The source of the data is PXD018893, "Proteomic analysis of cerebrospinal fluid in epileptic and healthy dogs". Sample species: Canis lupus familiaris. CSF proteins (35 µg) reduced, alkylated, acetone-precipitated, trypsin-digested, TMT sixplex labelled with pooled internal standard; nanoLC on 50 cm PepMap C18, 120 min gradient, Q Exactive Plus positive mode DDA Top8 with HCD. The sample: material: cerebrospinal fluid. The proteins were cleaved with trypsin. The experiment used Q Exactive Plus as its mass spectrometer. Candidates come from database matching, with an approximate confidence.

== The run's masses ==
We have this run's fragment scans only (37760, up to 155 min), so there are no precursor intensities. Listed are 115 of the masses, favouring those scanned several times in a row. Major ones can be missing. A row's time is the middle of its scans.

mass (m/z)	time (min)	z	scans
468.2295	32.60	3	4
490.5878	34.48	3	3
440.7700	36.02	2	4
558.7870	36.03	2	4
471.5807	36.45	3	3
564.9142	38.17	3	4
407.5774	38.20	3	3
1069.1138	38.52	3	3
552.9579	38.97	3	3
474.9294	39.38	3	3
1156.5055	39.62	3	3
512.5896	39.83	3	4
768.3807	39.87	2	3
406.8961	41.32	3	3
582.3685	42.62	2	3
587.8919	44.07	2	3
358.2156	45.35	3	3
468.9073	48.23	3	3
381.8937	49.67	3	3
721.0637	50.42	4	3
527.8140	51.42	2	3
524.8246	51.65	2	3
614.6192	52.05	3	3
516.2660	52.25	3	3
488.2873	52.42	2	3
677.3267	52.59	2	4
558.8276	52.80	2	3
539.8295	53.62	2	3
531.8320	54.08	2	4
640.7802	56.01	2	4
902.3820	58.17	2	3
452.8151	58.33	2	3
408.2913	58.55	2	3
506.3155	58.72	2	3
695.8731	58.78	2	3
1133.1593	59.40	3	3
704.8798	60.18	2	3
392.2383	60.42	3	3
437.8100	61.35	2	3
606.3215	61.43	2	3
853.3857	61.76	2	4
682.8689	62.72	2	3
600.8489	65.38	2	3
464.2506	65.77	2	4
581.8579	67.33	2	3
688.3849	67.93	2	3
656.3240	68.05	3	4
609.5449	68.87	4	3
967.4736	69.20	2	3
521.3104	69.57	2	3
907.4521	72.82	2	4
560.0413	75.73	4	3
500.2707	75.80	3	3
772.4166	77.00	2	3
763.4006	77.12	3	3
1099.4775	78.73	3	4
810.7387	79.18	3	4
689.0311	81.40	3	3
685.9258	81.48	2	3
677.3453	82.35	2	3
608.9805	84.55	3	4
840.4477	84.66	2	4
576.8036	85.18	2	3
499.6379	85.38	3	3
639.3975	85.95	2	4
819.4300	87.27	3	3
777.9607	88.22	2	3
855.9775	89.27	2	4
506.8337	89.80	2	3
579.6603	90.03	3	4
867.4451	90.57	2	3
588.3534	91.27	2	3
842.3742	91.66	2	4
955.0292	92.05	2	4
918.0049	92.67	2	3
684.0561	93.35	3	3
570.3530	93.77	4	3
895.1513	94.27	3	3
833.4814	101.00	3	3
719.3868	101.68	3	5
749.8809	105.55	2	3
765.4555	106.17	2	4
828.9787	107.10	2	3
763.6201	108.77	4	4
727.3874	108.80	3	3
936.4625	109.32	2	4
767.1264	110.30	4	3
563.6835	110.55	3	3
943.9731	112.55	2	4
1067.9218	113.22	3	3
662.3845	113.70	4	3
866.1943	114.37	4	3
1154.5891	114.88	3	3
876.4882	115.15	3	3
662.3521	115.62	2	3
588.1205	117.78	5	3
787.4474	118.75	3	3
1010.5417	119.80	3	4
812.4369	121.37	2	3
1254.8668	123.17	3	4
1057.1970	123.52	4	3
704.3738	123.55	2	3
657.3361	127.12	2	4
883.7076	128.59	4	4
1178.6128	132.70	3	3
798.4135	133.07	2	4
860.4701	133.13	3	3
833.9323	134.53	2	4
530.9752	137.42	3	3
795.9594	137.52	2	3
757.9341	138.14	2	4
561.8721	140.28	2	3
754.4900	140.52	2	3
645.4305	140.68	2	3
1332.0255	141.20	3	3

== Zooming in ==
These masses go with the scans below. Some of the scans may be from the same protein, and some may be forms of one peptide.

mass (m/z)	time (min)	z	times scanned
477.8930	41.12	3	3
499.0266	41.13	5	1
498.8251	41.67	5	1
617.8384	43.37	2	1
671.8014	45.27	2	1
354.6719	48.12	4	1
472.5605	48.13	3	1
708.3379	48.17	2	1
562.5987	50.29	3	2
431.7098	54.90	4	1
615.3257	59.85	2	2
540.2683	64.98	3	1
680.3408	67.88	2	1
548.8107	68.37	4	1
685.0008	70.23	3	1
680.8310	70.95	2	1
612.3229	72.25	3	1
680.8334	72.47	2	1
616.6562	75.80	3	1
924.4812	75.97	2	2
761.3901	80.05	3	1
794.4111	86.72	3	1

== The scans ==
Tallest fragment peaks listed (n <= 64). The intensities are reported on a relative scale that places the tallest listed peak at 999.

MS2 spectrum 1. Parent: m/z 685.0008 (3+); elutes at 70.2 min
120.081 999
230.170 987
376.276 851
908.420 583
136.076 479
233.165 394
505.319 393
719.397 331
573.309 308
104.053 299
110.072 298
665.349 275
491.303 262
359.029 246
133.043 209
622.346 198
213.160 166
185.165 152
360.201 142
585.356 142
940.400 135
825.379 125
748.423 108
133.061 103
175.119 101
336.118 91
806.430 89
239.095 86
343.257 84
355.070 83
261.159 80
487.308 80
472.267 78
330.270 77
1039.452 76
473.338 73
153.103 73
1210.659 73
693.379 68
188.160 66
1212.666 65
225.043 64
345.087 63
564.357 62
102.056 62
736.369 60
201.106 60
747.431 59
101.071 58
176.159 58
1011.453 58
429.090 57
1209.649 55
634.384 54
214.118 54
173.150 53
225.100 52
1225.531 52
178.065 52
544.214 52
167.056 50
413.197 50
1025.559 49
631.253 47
Peptide: FLGEGYHSVQESPMDK[TMT6plex] (good, 85%)
Source protein: Secretogranin-1 (SHLD1, A0A8C0QEE4)
Labelled peaks: imm F at 120.081, intact tag at 230.170, y_1 at 376.276, imm Y at 136.076, a_2 at 233.165, y_4 at 719.397, imm M at 104.053, imm H at 110.072, y_2 at 491.303, y_3 at 622.346, y_4^2+ at 360.201, y_5 at 806.430, b_2 at 261.159, imm E at 102.056, imm Q at 101.071, int HS at 225.100

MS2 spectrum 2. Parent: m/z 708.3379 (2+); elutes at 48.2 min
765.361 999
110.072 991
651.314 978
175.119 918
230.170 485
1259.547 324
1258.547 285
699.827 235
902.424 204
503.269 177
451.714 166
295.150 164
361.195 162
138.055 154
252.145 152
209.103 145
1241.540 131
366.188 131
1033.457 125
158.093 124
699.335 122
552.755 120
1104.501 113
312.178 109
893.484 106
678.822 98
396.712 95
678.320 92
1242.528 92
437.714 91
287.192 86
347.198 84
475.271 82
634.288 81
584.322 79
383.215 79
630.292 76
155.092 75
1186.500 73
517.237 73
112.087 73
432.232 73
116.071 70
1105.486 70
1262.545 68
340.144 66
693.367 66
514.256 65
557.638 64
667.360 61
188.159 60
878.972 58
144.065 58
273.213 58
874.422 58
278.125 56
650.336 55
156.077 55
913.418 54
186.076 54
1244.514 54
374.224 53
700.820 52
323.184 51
Peptide: [TMT6plex]-GSEFDHMAHR (firm, 99%)
Source protein: Secretogranin-1 (SHLD1, A0A8C0QEE4)
Labelled peaks: b_5 at 765.361, imm H at 110.072, y_5 at 651.314, y_1 at 175.119, intact tag at 230.170, precursor-17^2+ at 699.827, b_6 at 902.424, b_3 at 503.269, b_6^2+ at 451.714, y_2-17 at 295.150, int AH at 209.103, y_3-17 at 366.188, b_7 at 1033.457, y_1-17 at 158.093, precursor-18^2+ at 699.335, b_8^2+ at 552.755, b_8 at 1104.501, y_2 at 312.178, b_1 at 287.192, a_3 at 475.271, y_5-17 at 634.288, y_3 at 383.215, b_7^2+ at 517.237, imm R-17 at 112.087, int HMA at 340.144, y_4 at 514.256, a_6 at 874.422, b_4 at 650.336, y_7 at 913.418, b_2 at 374.224

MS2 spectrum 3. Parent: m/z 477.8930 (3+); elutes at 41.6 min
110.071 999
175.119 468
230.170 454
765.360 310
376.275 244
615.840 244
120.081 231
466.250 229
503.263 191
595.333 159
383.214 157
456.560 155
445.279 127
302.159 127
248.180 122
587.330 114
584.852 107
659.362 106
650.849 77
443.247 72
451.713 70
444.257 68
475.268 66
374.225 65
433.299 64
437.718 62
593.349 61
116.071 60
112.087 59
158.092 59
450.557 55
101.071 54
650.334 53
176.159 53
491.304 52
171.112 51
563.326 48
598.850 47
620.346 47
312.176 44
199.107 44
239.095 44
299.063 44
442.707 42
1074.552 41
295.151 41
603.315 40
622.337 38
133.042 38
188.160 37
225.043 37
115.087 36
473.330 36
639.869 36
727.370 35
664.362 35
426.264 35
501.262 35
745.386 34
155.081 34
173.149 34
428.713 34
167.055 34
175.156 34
Compared with scan 2, this peptide measures about 16.00 Da heavier. Recurring here: scan 2's b_2, b_3, b_4, b_5, b_6^2+, y_1, y_2 and y_3.
Peptide: [TMT6plex]-GSEFDHM[Oxidation]AHR (firm, 98%)
Source protein: Secretogranin-1 (SHLD1, A0A8C0QEE4)
Labelled peaks: imm H at 110.071, y_1 at 175.119, intact tag at 230.170, b_5 at 765.360, imm F at 120.081, y_4-64 at 466.250, b_3 at 503.263, y_3 at 383.214, precursor-64^3+ at 456.560, b_6^2+ at 451.713, a_3 at 475.268, b_2 at 374.225, imm R-17 at 112.087, y_1-17 at 158.092, b_4 at 650.334, y_2 at 312.176, b_6-18^2+ at 442.707, y_2-17 at 295.151, a_4 at 622.337

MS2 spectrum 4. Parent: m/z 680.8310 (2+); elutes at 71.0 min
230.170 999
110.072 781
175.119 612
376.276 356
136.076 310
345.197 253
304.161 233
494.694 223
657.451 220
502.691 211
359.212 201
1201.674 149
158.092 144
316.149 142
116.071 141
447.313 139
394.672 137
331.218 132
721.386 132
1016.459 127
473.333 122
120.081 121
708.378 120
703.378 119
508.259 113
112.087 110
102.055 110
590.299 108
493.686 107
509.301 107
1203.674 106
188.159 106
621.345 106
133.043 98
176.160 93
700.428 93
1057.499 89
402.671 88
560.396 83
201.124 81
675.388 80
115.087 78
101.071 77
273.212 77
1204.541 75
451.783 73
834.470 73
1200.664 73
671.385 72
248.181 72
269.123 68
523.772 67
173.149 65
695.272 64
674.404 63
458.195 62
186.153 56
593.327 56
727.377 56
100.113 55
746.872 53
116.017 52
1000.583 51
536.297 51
Peptide: [TMT6plex]-N[Deamidated]YLSYGEER (firm, 99%)
Source protein: Secretogranin-1 (SHLD1, A0A8C0QEE4)
Labelled peaks: intact tag at 230.170, y_1 at 175.119, imm Y at 136.076, b_1 at 345.197, y_2 at 304.161, y_1-17 at 158.092, y_8 at 1016.459, b_4 at 708.378, b_2 at 508.259, imm R-17 at 112.087, imm E at 102.055, b_3 at 621.345, b_7 at 1057.499

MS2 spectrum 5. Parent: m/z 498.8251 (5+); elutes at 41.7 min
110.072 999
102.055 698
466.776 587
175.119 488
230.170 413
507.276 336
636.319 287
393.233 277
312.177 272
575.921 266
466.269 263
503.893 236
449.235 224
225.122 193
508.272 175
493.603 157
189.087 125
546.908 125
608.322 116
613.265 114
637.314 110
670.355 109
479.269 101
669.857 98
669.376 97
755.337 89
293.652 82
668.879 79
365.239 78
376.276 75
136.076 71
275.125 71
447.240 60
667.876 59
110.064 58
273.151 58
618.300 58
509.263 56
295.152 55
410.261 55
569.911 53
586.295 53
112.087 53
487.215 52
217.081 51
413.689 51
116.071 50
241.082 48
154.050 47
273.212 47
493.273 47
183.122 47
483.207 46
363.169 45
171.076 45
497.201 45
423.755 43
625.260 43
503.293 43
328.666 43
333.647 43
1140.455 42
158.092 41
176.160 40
Peptide: [TMT6plex]-YNEESEGERGHEEEHHHR (firm, 99%)
Source protein: Secretogranin-1 (SHLD1, A0A8C0QEE4)
Labelled peaks: imm H at 110.072, imm E at 102.055, y_1 at 175.119, intact tag at 230.170, b_2 at 507.276, b_3 at 636.319, b_1 at 393.233, y_2 at 312.177, y_14^3+ at 575.921, y_12^3+ at 503.893, y_3 at 449.235, y_3^2+ at 225.122, int ES-28 at 189.087, y_13^3+ at 546.908, a_3 at 608.322, y_12^2+ at 755.337, y_4^2+ at 293.652, a_1 at 365.239, imm Y at 136.076, int HH at 275.125, y_2-17 at 295.152, y_4 at 586.295, imm R-17 at 112.087, y_7^2+ at 487.215, int ES at 217.081, y_6-18^2+ at 413.689, y_1-17 at 158.092

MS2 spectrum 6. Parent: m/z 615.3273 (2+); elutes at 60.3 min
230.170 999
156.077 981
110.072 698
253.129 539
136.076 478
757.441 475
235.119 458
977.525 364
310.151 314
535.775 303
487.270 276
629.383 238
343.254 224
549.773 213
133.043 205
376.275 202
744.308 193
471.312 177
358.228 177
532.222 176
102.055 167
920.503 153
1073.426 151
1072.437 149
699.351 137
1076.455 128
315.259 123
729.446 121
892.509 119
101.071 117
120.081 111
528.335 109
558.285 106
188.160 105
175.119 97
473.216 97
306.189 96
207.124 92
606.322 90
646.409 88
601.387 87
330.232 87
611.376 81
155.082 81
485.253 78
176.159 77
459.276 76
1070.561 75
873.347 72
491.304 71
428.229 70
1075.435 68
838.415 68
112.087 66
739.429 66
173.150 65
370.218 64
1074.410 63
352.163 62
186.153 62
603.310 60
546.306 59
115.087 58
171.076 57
Peptide: [TMT6plex]-LQGTQYGPH (firm, 99%)
Source protein: Secretogranin-1 (SHLD1, A0A8C0QEE4)
Labelled peaks: intact tag at 230.170, y_1 at 156.077, imm H at 110.072, y_2 at 253.129, imm Y at 136.076, b_5 at 757.441, y_2-18 at 235.119, b_7 at 977.525, y_3 at 310.151, b_4 at 629.383, b_1 at 343.254, b_2 at 471.312, b_6 at 920.503, a_1 at 315.259, a_5 at 729.446, a_6 at 892.509, imm Q at 101.071, b_3 at 528.335, y_4 at 473.216, precursor-18^2+ at 606.322, a_4 at 601.387, b_4-18 at 611.376, int GP at 155.082, b_5-18 at 739.429

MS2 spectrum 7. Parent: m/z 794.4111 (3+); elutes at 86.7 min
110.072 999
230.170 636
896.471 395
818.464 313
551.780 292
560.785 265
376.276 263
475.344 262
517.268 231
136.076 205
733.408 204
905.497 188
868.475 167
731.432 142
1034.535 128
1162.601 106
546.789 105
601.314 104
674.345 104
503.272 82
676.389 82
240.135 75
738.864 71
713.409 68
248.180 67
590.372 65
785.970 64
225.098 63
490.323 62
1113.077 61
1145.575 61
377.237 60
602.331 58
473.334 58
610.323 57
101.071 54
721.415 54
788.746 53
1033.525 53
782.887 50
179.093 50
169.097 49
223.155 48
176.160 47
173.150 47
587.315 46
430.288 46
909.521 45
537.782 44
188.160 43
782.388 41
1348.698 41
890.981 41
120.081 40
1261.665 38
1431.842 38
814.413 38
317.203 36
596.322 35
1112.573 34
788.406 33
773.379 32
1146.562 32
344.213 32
Peptide: [TMT6plex]-FLGEGYHSVQESPMDK[TMT6plex]V (firm, 99%)
Source protein: Secretogranin-1 (SHLD1, A0A8C0QEE4)
Labelled peaks: imm H at 110.072, intact tag at 230.170, b_6 at 896.471, y_5 at 818.464, b_8-18^2+ at 551.780, b_8^2+ at 560.785, y_2 at 475.344, b_7^2+ at 517.268, imm Y at 136.076, b_5 at 733.408, y_6 at 905.497, a_6 at 868.475, y_7 at 1034.535, y_8 at 1162.601, b_9-18^2+ at 601.314, b_10^2+ at 674.345, b_4 at 676.389, b_11^2+ at 738.864, y_3 at 590.372, int HS at 225.098, b_2 at 490.323, y_8-17 at 1145.575, b_1 at 377.237, b_9^2+ at 610.323, imm Q at 101.071, y_4 at 721.415, precursor-18^3+ 13C at 788.746, b_7 at 1033.525, b_12^2+ 13C at 782.887, b_12^2+ at 782.388, y_10 at 1348.698, imm F at 120.081, y_9 at 1261.665, precursor-18^3+ at 788.406, b_12-18^2+ at 773.379

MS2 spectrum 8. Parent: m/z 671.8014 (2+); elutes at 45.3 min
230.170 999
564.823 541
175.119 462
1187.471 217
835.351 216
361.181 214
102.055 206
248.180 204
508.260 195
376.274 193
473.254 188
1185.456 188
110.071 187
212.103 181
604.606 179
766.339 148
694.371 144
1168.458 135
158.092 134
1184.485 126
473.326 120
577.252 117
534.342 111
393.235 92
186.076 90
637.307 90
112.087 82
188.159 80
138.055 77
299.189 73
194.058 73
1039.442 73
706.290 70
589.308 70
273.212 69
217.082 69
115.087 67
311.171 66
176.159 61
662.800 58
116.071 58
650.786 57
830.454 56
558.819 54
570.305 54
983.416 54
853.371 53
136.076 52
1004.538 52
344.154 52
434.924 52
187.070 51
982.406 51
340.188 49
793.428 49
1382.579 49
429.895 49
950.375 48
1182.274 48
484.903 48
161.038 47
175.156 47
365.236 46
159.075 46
Peptide: [TMT6plex]-YN[Deamidated]EESEGER (firm, 99%)
Source protein: Secretogranin-1 (SHLD1, A0A8C0QEE4)
Labelled peaks: intact tag at 230.170, y_1 at 175.119, y_7 at 835.351, y_3 at 361.181, imm E at 102.055, b_2 at 508.260, b_4 at 766.339, y_1-17 at 158.092, y_5 at 577.252, b_1 at 393.235, b_3 at 637.307, imm R-17 at 112.087, b_7 at 1039.442, y_6 at 706.290, precursor-18^2+ at 662.800, b_6 13C at 983.416, b_5 at 853.371, imm Y at 136.076, y_3-17 at 344.154, b_6 at 982.406, y_8 at 950.375, a_1 at 365.236

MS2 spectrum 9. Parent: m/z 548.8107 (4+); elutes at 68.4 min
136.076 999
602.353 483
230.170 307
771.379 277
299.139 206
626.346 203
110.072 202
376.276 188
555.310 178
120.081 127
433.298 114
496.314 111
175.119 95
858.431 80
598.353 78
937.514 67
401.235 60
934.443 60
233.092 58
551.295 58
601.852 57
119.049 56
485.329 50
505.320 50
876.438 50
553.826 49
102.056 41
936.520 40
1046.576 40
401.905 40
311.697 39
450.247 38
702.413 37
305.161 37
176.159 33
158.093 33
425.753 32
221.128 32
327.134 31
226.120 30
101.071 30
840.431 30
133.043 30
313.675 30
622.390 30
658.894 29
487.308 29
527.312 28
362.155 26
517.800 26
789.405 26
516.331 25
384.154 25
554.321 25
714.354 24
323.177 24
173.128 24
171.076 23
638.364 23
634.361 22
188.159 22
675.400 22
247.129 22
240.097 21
Peptide: [TMT6plex]-GGGPGAYSIPDK[TMT6plex]EEK[TMT6plex] (firm, 99%)
Source protein: Secretogranin-1 (SHLD1, A0A8C0QEE4)
Labelled peaks: imm Y at 136.076, y_6^2+ at 602.353, intact tag at 230.170, b_6 at 626.346, y_1 at 376.276, b_5 at 555.310, y_4^2+ at 496.314, b_8-18 at 858.431, a_6 at 598.353, b_3 at 401.235, y_2 at 505.320, b_8 at 876.438, y_5^2+ at 553.826, imm E at 102.056, y_6^3+ at 401.905, y_8^2+ at 702.413, int PGA at 226.120, y_7^2+ at 658.894, y_2-18 at 487.308, a_5 at 527.312, b_7 at 789.405, y_3 at 634.361

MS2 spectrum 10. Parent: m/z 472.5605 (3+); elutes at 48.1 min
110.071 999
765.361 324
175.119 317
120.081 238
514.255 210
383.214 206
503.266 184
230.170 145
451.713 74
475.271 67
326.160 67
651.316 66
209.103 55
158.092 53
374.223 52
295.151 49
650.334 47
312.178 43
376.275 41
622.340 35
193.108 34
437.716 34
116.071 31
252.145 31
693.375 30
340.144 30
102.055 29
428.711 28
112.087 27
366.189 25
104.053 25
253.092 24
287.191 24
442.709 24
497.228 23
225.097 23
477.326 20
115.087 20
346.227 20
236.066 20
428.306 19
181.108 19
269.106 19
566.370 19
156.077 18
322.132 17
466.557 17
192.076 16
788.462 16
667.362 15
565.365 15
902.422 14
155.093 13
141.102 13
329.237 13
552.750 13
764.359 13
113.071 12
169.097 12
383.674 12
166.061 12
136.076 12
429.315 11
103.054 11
Same neutral mass as scan 2, at another charge and at about the same time. The peaks in common include that scan's b_6, b_6^2+, b_8^2+, y_1, y_2, y_3, y_4 and y_5.
Peptide: [TMT6plex]-GSEFDHMAHR (firm, 99%)
Source protein: Secretogranin-1 (SHLD1, A0A8C0QEE4)
Labelled peaks: imm H at 110.071, b_5 at 765.361, y_1 at 175.119, imm F at 120.081, y_4 at 514.255, y_3 at 383.214, b_3 at 503.266, intact tag at 230.170, b_6^2+ at 451.713, a_3 at 475.271, y_5^2+ at 326.160, y_5 at 651.316, int AH at 209.103, y_1-17 at 158.092, b_2 at 374.223, y_2-17 at 295.151, b_4 at 650.334, y_2 at 312.178, a_4 at 622.340, int HMA at 340.144, imm E at 102.055, imm R-17 at 112.087, y_3-17 at 366.189, imm M at 104.053, int DH at 253.092, b_1 at 287.191, b_6-18^2+ at 442.709, y_4-17 at 497.228, int DH-28 at 225.097, a_2 at 346.227, int AH-28 at 181.108, int HM at 269.106, precursor-18^3+ at 466.557, b_6 at 902.422, b_8^2+ at 552.750, y_6^2+ at 383.674

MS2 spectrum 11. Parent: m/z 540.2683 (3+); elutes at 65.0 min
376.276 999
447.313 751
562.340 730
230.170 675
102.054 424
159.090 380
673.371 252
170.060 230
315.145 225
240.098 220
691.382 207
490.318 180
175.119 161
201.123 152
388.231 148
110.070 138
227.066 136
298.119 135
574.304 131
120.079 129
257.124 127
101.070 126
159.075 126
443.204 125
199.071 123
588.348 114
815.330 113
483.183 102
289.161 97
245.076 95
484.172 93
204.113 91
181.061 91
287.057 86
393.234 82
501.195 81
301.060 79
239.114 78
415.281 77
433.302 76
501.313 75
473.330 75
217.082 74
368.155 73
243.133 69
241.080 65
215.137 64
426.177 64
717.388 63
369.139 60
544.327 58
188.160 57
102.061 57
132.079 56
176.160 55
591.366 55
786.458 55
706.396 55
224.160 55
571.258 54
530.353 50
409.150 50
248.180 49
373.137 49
Peptide: WQQQEDLEDAK[TMT6plex] (firm, 99%)
Source protein: Secretogranin-1 (SHLD1, A0A8C0QEE4)
Labelled peaks: y_1 at 376.276, y_2 at 447.313, y_3 at 562.340, intact tag at 230.170, imm E at 102.054, imm W at 159.090, y_4-18 at 673.371, b_2 at 315.145, y_4 at 691.382, int ED-18 at 227.066, b_2-17 at 298.119, int QQ at 257.124, imm Q at 101.070, b_3 at 443.204, b_6 at 815.330, int ED at 245.076, int QQED at 501.195, int ED-28 at 217.082, int LE at 243.133, int LE-28 at 215.137, b_3-17 at 426.177, y_3-18 at 544.327, y_5-18 at 786.458, y_2^2+ at 224.160, b_4 at 571.258, int QED at 373.137

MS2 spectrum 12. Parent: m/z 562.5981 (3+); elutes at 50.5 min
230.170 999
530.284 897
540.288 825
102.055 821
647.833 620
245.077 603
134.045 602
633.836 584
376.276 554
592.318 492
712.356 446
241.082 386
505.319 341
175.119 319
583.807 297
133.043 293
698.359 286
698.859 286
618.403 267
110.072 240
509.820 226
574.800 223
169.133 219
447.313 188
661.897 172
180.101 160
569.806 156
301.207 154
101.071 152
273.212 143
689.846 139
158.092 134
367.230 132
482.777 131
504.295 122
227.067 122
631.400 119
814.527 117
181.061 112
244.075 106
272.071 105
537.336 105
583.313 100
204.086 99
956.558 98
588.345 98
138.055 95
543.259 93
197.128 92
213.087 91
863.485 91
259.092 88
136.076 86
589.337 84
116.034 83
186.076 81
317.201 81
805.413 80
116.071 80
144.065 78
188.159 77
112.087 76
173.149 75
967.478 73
Peptide: [TMT6plex]-APRPPSEDSQEED (firm, 99%)
Source protein: Secretogranin-1 (SHLD1, A0A8C0QEE4)
Labelled peaks: intact tag at 230.170, b_8^2+ at 540.288, imm E at 102.055, b_10^2+ at 647.833, y_2-18 at 245.077, y_1 at 134.045, b_11^2+ at 712.356, b_9^2+ at 583.807, b_9-18^2+ at 574.800, b_1 at 301.207, imm Q at 101.071, a_1 at 273.212, b_7^2+ at 482.777, b_3-17 at 537.336, y_1-18 at 116.034, imm R-17 at 112.087

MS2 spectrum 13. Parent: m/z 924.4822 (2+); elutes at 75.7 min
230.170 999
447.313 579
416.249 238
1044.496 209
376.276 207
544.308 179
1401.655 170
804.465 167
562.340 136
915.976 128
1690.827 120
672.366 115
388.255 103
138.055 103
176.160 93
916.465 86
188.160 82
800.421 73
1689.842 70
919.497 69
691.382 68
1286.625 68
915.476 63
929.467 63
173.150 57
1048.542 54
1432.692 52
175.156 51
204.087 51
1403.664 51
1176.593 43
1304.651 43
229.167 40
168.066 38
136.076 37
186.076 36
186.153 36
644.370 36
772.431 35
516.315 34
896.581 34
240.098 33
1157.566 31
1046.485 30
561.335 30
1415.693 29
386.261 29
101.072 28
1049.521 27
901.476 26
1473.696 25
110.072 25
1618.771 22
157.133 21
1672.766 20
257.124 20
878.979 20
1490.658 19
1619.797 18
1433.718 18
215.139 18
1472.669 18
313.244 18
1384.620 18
Compared with scan 11, the neutral mass is about 229.17 Da heavier. The peaks in common include that scan's y_1, y_2, y_3 and y_4. Shifted by that mass: scan 11's b_2 to 544.308, b_3 to 672.366, b_4 to 800.421, b_6 to 1044.496.
Peptide: [TMT6plex]-WQQQEDLEDAK[TMT6plex] (firm, 99%)
Source protein: Secretogranin-1 (SHLD1, A0A8C0QEE4)
Labelled peaks: intact tag at 230.170, y_2 at 447.313, b_1 at 416.249, b_6 at 1044.496, y_1 at 376.276, b_2 at 544.308, b_9 at 1401.655, y_5 at 804.465, y_3 at 562.340, precursor-17^2+ at 915.976, b_3 at 672.366, a_1 at 388.255, b_4 at 800.421, y_6 at 919.497, y_4 at 691.382, b_8 at 1286.625, precursor-18^2+ at 915.476, b_5 at 929.467, y_7 at 1048.542, y_8 at 1176.593, y_9 at 1304.651, a_3 at 644.370, a_4 at 772.431, a_2 at 516.315, y_10-17 at 1415.693, imm Q at 101.072, y_6-18 at 901.476, int QQ at 257.124, b_10 at 1472.669, b_9-17 at 1384.620

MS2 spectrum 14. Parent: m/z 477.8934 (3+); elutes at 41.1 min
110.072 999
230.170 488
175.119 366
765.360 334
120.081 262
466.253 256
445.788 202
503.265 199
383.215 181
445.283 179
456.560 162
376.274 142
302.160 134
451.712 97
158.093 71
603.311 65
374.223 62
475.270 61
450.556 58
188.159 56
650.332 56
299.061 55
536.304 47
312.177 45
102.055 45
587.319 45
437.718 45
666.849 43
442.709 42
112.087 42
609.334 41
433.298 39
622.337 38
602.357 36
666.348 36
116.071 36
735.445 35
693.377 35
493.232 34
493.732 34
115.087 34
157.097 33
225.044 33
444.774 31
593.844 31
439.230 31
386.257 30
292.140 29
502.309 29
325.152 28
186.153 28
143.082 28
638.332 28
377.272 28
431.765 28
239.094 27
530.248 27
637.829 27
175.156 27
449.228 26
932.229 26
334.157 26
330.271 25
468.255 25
The same precursor as scan 3. Recurring here: scan 3's b_2, b_3, b_4, b_5, b_6^2+, y_1, y_2 and y_3.
Peptide: [TMT6plex]-GSEFDHM[Oxidation]AHR (firm, 99%)
Source protein: Secretogranin-1 (SHLD1, A0A8C0QEE4)
Labelled peaks: imm H at 110.072, intact tag at 230.170, y_1 at 175.119, b_5 at 765.360, imm F at 120.081, y_4-64 at 466.253, b_3 at 503.265, y_3 at 383.215, precursor-64^3+ at 456.560, y_5-64^2+ at 302.160, b_6^2+ at 451.712, y_1-17 at 158.093, y_5-64 at 603.311, b_2 at 374.223, a_3 at 475.270, b_4 at 650.332, y_2 at 312.177, imm E at 102.055, b_6-18^2+ at 442.709, imm R-17 at 112.087, a_4 at 622.337, y_4 at 530.248, y_5^2+ at 334.157

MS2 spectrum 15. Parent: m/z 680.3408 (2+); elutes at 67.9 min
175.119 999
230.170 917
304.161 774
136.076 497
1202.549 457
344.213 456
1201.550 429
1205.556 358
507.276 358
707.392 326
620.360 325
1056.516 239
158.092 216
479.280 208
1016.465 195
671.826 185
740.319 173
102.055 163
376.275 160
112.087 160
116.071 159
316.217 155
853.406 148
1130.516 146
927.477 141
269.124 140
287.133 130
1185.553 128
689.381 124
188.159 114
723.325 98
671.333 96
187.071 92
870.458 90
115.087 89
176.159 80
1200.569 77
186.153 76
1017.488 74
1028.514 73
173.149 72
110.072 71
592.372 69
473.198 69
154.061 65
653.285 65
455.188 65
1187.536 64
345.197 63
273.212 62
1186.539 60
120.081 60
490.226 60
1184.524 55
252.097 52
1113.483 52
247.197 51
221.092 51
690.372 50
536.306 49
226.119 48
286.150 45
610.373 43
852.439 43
Against scan 4, the neutral mass is about 0.98 Da lighter. The peaks in common include that scan's y_1, y_2 and y_8. Shifted by that mass: that scan's b_1 to 344.213, b_2 to 507.276, b_3 to 620.360, b_4 to 707.392, b_7 to 1056.516.
Peptide: [TMT6plex]-NYLSYGEER (firm, 99%)
Source protein: Secretogranin-1 (SHLD1, A0A8C0QEE4)
Labelled peaks: y_1 at 175.119, intact tag at 230.170, y_2 at 304.161, imm Y at 136.076, b_1 at 344.213, b_2 at 507.276, b_4 at 707.392, b_3 at 620.360, b_7 at 1056.516, y_1-17 at 158.092, a_2 at 479.280, y_8 at 1016.465, precursor-17^2+ at 671.826, y_6 at 740.319, imm E at 102.055, imm R-17 at 112.087, a_1 at 316.217, y_7 at 853.406, b_6 at 927.477, y_2-17 at 287.133, b_8 at 1185.553, b_4-18 at 689.381, precursor-18^2+ at 671.333, int GE at 187.071, b_5 at 870.458, a_3 at 592.372, y_4-17 at 473.198, y_5 at 653.285, y_4 at 490.226, int YG at 221.092, b_4-17 at 690.372, y_2-18 at 286.150, b_5-18 at 852.439

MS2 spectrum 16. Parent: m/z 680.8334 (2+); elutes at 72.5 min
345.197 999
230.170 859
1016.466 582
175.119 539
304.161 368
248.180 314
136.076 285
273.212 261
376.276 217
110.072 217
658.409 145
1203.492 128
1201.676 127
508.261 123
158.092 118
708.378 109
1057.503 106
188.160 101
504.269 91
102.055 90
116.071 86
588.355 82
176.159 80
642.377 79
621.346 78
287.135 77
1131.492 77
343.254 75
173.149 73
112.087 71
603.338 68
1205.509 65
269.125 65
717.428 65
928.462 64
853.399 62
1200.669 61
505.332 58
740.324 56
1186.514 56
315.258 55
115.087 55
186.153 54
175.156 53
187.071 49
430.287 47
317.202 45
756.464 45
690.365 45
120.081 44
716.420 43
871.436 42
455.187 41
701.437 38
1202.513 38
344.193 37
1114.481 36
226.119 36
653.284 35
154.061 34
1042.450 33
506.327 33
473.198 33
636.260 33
The same precursor as scan 4, but 2 min later. Shared peaks include that scan's b_1, b_2, b_3, b_4, b_7, y_1, y_2 and y_8.
Peptide: [TMT6plex]-N[Deamidated]YLSYGEER (firm, 99%)
Source protein: Secretogranin-1 (SHLD1, A0A8C0QEE4)
Labelled peaks: b_1 at 345.197, intact tag at 230.170, y_8 at 1016.466, y_1 at 175.119, y_2 at 304.161, imm Y at 136.076, b_2 at 508.261, y_1-17 at 158.092, b_4 at 708.378, b_7 at 1057.503, imm E at 102.055, b_3 at 621.346, y_2-17 at 287.135, imm R-17 at 112.087, b_3-18 at 603.338, b_6 at 928.462, y_7 at 853.399, y_6 at 740.324, int GE at 187.071, a_1 at 317.202, b_4-18 at 690.365, b_5 at 871.436, y_5 at 653.284, y_4-17 at 473.198, y_5-17 at 636.260

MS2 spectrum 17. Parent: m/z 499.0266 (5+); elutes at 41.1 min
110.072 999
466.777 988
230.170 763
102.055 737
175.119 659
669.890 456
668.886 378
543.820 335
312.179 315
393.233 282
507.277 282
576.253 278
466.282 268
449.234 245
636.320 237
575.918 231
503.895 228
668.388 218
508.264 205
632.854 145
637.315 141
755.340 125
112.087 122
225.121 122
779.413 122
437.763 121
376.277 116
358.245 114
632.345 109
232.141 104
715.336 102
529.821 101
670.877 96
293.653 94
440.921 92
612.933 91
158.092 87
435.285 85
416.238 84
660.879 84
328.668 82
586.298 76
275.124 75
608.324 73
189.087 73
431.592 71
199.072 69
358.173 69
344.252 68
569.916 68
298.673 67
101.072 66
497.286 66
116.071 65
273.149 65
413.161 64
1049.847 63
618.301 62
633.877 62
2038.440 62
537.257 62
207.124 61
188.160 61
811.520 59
Peptide: [TMT6plex]-YNEESEGERGHEEEHHHR at M+1 (firm, 99%)
Source protein: Secretogranin-1 (SHLD1, A0A8C0QEE4)
Labelled peaks: imm H at 110.072, intact tag at 230.170, imm E at 102.055, y_1 at 175.119, y_2 at 312.179, b_1 at 393.233, b_2 at 507.277, y_14^3+ 13C at 576.253, y_3 at 449.234, b_3 at 636.320, y_14^3+ at 575.918, y_12^3+ at 503.895, y_12^2+ at 755.340, imm R-17 at 112.087, y_3^2+ at 225.121, y_5 at 715.336, y_4^2+ at 293.653, y_1-17 at 158.092, y_4 at 586.298, a_3 at 608.324, y_5^2+ at 358.173, b_3-18 at 618.301

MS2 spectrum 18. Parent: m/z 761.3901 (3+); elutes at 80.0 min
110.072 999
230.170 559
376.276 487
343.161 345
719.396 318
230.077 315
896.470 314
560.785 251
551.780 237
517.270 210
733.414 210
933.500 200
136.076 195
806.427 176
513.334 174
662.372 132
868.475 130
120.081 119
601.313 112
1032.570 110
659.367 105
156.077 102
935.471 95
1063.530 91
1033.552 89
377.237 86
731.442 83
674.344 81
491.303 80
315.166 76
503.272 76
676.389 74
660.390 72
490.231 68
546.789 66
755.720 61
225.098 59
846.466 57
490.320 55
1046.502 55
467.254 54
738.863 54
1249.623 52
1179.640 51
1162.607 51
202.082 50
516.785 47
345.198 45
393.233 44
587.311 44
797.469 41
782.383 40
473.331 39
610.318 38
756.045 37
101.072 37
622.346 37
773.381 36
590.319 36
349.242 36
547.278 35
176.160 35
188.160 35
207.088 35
Compared with scan 1, this peptide measures about 229.17 Da heavier. Shared peaks include scan 1's y_1, y_2, y_3, y_4 and y_5. Shifted by that mass: scan 1's b_2 to 490.320.
Peptide: [TMT6plex]-FLGEGYHSVQESPMDK[TMT6plex] (firm, 99%)
Source protein: Secretogranin-1 (SHLD1, A0A8C0QEE4)
Labelled peaks: imm H at 110.072, intact tag at 230.170, y_1 at 376.276, y_4 at 719.396, b_6 at 896.470, b_8^2+ at 560.785, b_8-18^2+ at 551.780, b_7^2+ at 517.270, b_5 at 733.414, imm Y at 136.076, y_5 at 806.427, a_6 at 868.475, imm F at 120.081, b_9-18^2+ at 601.313, y_6 at 935.471, y_7 at 1063.530, b_1 at 377.237, b_10^2+ at 674.344, y_2 at 491.303, int SVQ at 315.166, b_4 at 676.389, precursor-17^3+ at 755.720, int HS at 225.098, b_2 at 490.320, y_7-17 at 1046.502, b_11^2+ at 738.863, y_9 at 1249.623, y_8 at 1162.607, b_12^2+ at 782.383, b_9^2+ at 610.318, imm Q at 101.072, y_3 at 622.346, b_12-18^2+ at 773.381, a_1 at 349.242, int HS-18 at 207.088

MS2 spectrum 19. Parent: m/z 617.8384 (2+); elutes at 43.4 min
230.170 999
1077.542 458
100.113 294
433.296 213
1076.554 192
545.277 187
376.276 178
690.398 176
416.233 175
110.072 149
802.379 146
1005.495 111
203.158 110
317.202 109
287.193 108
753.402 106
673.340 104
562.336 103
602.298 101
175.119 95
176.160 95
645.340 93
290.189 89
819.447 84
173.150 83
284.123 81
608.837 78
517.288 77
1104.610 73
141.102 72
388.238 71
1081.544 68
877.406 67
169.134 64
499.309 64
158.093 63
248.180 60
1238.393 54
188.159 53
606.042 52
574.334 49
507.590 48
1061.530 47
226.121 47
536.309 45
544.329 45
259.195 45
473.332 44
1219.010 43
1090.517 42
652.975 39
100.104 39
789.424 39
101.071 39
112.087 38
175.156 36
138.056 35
Peptide: [TMT6plex]-GEEGAQ[Deamidated]GK[TMT6plex] (firm, 99%)
Source protein: Secretogranin-1 (SHLD1, A0A8C0QEE4)
Labelled peaks: intact tag at 230.170, y_2 at 433.296, b_3 at 545.277, y_1 at 376.276, y_5 at 690.398, b_2 at 416.233, b_6 at 802.379, b_1 at 287.193, b_5 at 673.340, y_3 at 562.336, b_4 at 602.298, a_5 at 645.340, y_6 at 819.447, precursor-18^2+ at 608.837, a_3 at 517.288, a_2 at 388.238, y_3-18 at 544.329, a_1 at 259.195

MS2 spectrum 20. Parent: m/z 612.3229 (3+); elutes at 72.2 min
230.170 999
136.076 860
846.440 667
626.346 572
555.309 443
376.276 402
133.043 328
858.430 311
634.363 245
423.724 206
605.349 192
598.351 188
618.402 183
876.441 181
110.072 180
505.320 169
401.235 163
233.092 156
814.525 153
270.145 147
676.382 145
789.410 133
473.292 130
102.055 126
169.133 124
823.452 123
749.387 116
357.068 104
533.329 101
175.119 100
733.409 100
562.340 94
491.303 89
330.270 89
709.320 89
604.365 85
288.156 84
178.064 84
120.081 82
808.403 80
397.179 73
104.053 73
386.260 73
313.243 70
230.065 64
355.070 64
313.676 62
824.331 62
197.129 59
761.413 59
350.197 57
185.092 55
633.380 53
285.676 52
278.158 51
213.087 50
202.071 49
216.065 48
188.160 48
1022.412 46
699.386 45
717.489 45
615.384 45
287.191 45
Relative to scan 9, the neutral mass is about 357.27 Da lighter. Recurring here: scan 9's b_3, b_5, b_6, b_7 and b_8. Moved by the same mass, divided by the ion's charge: scan 9's y_6^2+ to 423.724 (y_5^2+ here).
Peptide: [TMT6plex]-GGGPGAYSIPDK[TMT6plex]EE (firm, 98%)
Source protein: Secretogranin-1 (SHLD1, A0A8C0QEE4)
Labelled peaks: intact tag at 230.170, imm Y at 136.076, y_5 at 846.440, b_6 at 626.346, b_5 at 555.309, b_8-18 at 858.430, y_3 at 634.363, y_5^2+ at 423.724, a_6 at 598.351, b_8 at 876.441, b_3 at 401.235, b_7 at 789.410, imm E at 102.055, y_4 at 749.387, a_7 at 761.413, int PDK[TMT6plex]E at 699.386, b_1 at 287.191

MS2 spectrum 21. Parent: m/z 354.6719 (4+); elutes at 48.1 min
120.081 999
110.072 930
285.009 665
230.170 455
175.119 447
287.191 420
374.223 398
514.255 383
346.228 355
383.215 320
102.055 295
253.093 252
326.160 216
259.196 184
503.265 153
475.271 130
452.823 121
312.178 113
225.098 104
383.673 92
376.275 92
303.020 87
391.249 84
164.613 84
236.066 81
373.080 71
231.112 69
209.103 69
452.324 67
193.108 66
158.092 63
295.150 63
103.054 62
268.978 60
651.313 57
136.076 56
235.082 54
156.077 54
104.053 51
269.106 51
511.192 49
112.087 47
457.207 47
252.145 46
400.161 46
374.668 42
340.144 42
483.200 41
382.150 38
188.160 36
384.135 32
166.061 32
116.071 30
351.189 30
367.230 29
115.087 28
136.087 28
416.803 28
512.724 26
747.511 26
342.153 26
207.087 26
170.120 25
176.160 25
The same neutral mass as scan 10, in a different charge state and at about the same time. Recurring here: that scan's b_3, y_1, y_2, y_3, y_4, y_5, y_5^2+ and y_6^2+.
Peptide: [TMT6plex]-GSEFDHMAHR (firm, 99%)
Source protein: Secretogranin-1 (SHLD1, A0A8C0QEE4)
Labelled peaks: imm F at 120.081, imm H at 110.072, intact tag at 230.170, y_1 at 175.119, b_1 at 287.191, b_2 at 374.223, y_4 at 514.255, a_2 at 346.228, y_3 at 383.215, imm E at 102.055, int DH at 253.093, y_5^2+ at 326.160, a_1 at 259.196, b_3 at 503.265, a_3 at 475.271, y_2 at 312.178, int DH-28 at 225.098, y_6^2+ at 383.673, int AH at 209.103, y_1-17 at 158.092, y_2-17 at 295.150, y_5 at 651.313, imm M at 104.053, int HM at 269.106, imm R-17 at 112.087, y_7^2+ at 457.207, int FDH at 400.161, y_6-18^2+ at 374.668, int HMA at 340.144, int DHM at 384.135, y_8-18^2+ at 512.724

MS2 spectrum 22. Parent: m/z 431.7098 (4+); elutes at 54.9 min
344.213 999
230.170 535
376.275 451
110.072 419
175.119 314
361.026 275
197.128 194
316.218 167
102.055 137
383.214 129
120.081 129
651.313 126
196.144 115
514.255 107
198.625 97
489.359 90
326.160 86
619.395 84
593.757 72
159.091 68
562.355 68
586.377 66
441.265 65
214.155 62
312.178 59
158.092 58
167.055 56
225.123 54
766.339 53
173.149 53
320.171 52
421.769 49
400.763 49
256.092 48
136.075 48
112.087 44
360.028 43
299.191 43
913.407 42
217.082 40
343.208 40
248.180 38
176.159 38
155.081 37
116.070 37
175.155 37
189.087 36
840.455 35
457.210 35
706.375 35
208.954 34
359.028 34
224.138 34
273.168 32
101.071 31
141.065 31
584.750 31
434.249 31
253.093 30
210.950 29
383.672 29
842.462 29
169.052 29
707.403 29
Compared with scan 2, this peptide measures about 308.15 Da heavier. The peaks in common include scan 2's y_1, y_2, y_3, y_4, y_5 and y_7.
Peptide: [TMT6plex]-NPPGSEFDHMAHR (firm, 99%)
Source protein: Secretogranin-1 (SHLD1, A0A8C0QEE4)
Labelled peaks: b_1 at 344.213, intact tag at 230.170, imm H at 110.072, y_1 at 175.119, a_1 at 316.218, imm E at 102.055, y_3 at 383.214, imm F at 120.081, y_5 at 651.313, y_4 at 514.255, y_5^2+ at 326.160, y_10^2+ at 593.757, b_2 at 441.265, y_2 at 312.178, y_1-17 at 158.092, y_6 at 766.339, imm R-17 at 112.087, y_7 at 913.407, int SE at 217.082, int PG at 155.081, int SE-28 at 189.087, y_7^2+ at 457.210, y_10-18^2+ at 584.750, int DH at 253.093, y_6^2+ at 383.672

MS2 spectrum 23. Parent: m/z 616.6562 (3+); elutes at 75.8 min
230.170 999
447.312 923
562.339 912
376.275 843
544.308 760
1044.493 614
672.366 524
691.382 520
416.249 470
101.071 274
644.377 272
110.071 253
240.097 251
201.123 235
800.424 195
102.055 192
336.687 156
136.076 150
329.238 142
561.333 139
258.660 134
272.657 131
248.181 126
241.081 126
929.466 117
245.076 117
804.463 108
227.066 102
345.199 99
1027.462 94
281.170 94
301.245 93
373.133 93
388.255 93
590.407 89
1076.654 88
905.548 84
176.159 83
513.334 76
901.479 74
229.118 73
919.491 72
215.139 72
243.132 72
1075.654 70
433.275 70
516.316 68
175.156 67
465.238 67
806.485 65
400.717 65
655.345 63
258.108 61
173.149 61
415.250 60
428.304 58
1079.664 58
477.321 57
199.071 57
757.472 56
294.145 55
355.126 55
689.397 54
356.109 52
The same neutral mass as scan 13, at another charge and at about the same time. Shared peaks include scan 13's b_5, b_6, y_1, y_2, y_3, y_4, y_5 and y_6.
Peptide: [TMT6plex]-WQQQEDLEDAK[TMT6plex] (firm, 99%)
Source protein: Secretogranin-1 (SHLD1, A0A8C0QEE4)
Labelled peaks: intact tag at 230.170, y_2 at 447.312, y_3 at 562.339, y_1 at 376.275, b_2 at 544.308, b_6 at 1044.493, b_3 at 672.366, y_4 at 691.382, b_1 at 416.249, imm Q at 101.071, a_3 at 644.377, int QE-18 at 240.097, int DL-28 at 201.123, b_4 at 800.424, imm E at 102.055, b_5 at 929.466, int ED at 245.076, y_5 at 804.463, int ED-18 at 227.066, b_6-17 at 1027.462, int QED at 373.133, a_1 at 388.255, y_6-18 at 901.479, int DL at 229.118, y_6 at 919.491, int LE-28 at 215.139, int LE at 243.132, a_2 at 516.316, b_3-17 at 655.345, int QE at 258.108, int QED-18 at 355.126

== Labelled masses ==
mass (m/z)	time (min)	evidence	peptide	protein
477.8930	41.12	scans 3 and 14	[TMT6plex]-GSEFDHM[Oxidation]AHR	SHLD1
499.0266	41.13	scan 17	[TMT6plex]-YNEESEGERGHEEEHHHR at M+1	SHLD1
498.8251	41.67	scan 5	[TMT6plex]-YNEESEGERGHEEEHHHR	SHLD1
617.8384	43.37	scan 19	[TMT6plex]-GEEGAQ[Deamidated]GK[TMT6plex]	SHLD1
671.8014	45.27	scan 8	[TMT6plex]-YN[Deamidated]EESEGER	SHLD1
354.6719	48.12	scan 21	[TMT6plex]-GSEFDHMAHR	SHLD1
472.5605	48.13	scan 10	[TMT6plex]-GSEFDHMAHR	SHLD1
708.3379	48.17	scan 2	[TMT6plex]-GSEFDHMAHR	SHLD1
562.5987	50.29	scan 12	[TMT6plex]-APRPPSEDSQEED	SHLD1
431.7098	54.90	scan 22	[TMT6plex]-NPPGSEFDHMAHR	SHLD1
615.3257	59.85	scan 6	[TMT6plex]-LQGTQYGPH	SHLD1
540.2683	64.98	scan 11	WQQQEDLEDAK[TMT6plex]	SHLD1
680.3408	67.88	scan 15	[TMT6plex]-NYLSYGEER	SHLD1
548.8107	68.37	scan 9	[TMT6plex]-GGGPGAYSIPDK[TMT6plex]EEK[TMT6plex]	SHLD1
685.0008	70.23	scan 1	FLGEGYHSVQESPMDK[TMT6plex]	SHLD1
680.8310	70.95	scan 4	[TMT6plex]-N[Deamidated]YLSYGEER	SHLD1
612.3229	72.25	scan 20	[TMT6plex]-GGGPGAYSIPDK[TMT6plex]EE	SHLD1
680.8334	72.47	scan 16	[TMT6plex]-N[Deamidated]YLSYGEER	SHLD1
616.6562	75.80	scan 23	[TMT6plex]-WQQQEDLEDAK[TMT6plex]	SHLD1
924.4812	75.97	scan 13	[TMT6plex]-WQQQEDLEDAK[TMT6plex]	SHLD1
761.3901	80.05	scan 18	[TMT6plex]-FLGEGYHSVQESPMDK[TMT6plex]	SHLD1
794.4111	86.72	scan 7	[TMT6plex]-FLGEGYHSVQESPMDK[TMT6plex]V	SHLD1

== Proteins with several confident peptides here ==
- Scans 1, 2, 3, 4, 5, 6, 7, 8, 9, 10, 11, 12, 13, 14, 15, 16, 17, 18, 19, 20, 21, 22 and 23: 13 peptides of Secretogranin-1 (SHLD1, A0A8C0QEE4). These scans cover residues 491-503, 506-536, 539-553, 555-571, 585-612 and 620-628 of its 796 residues.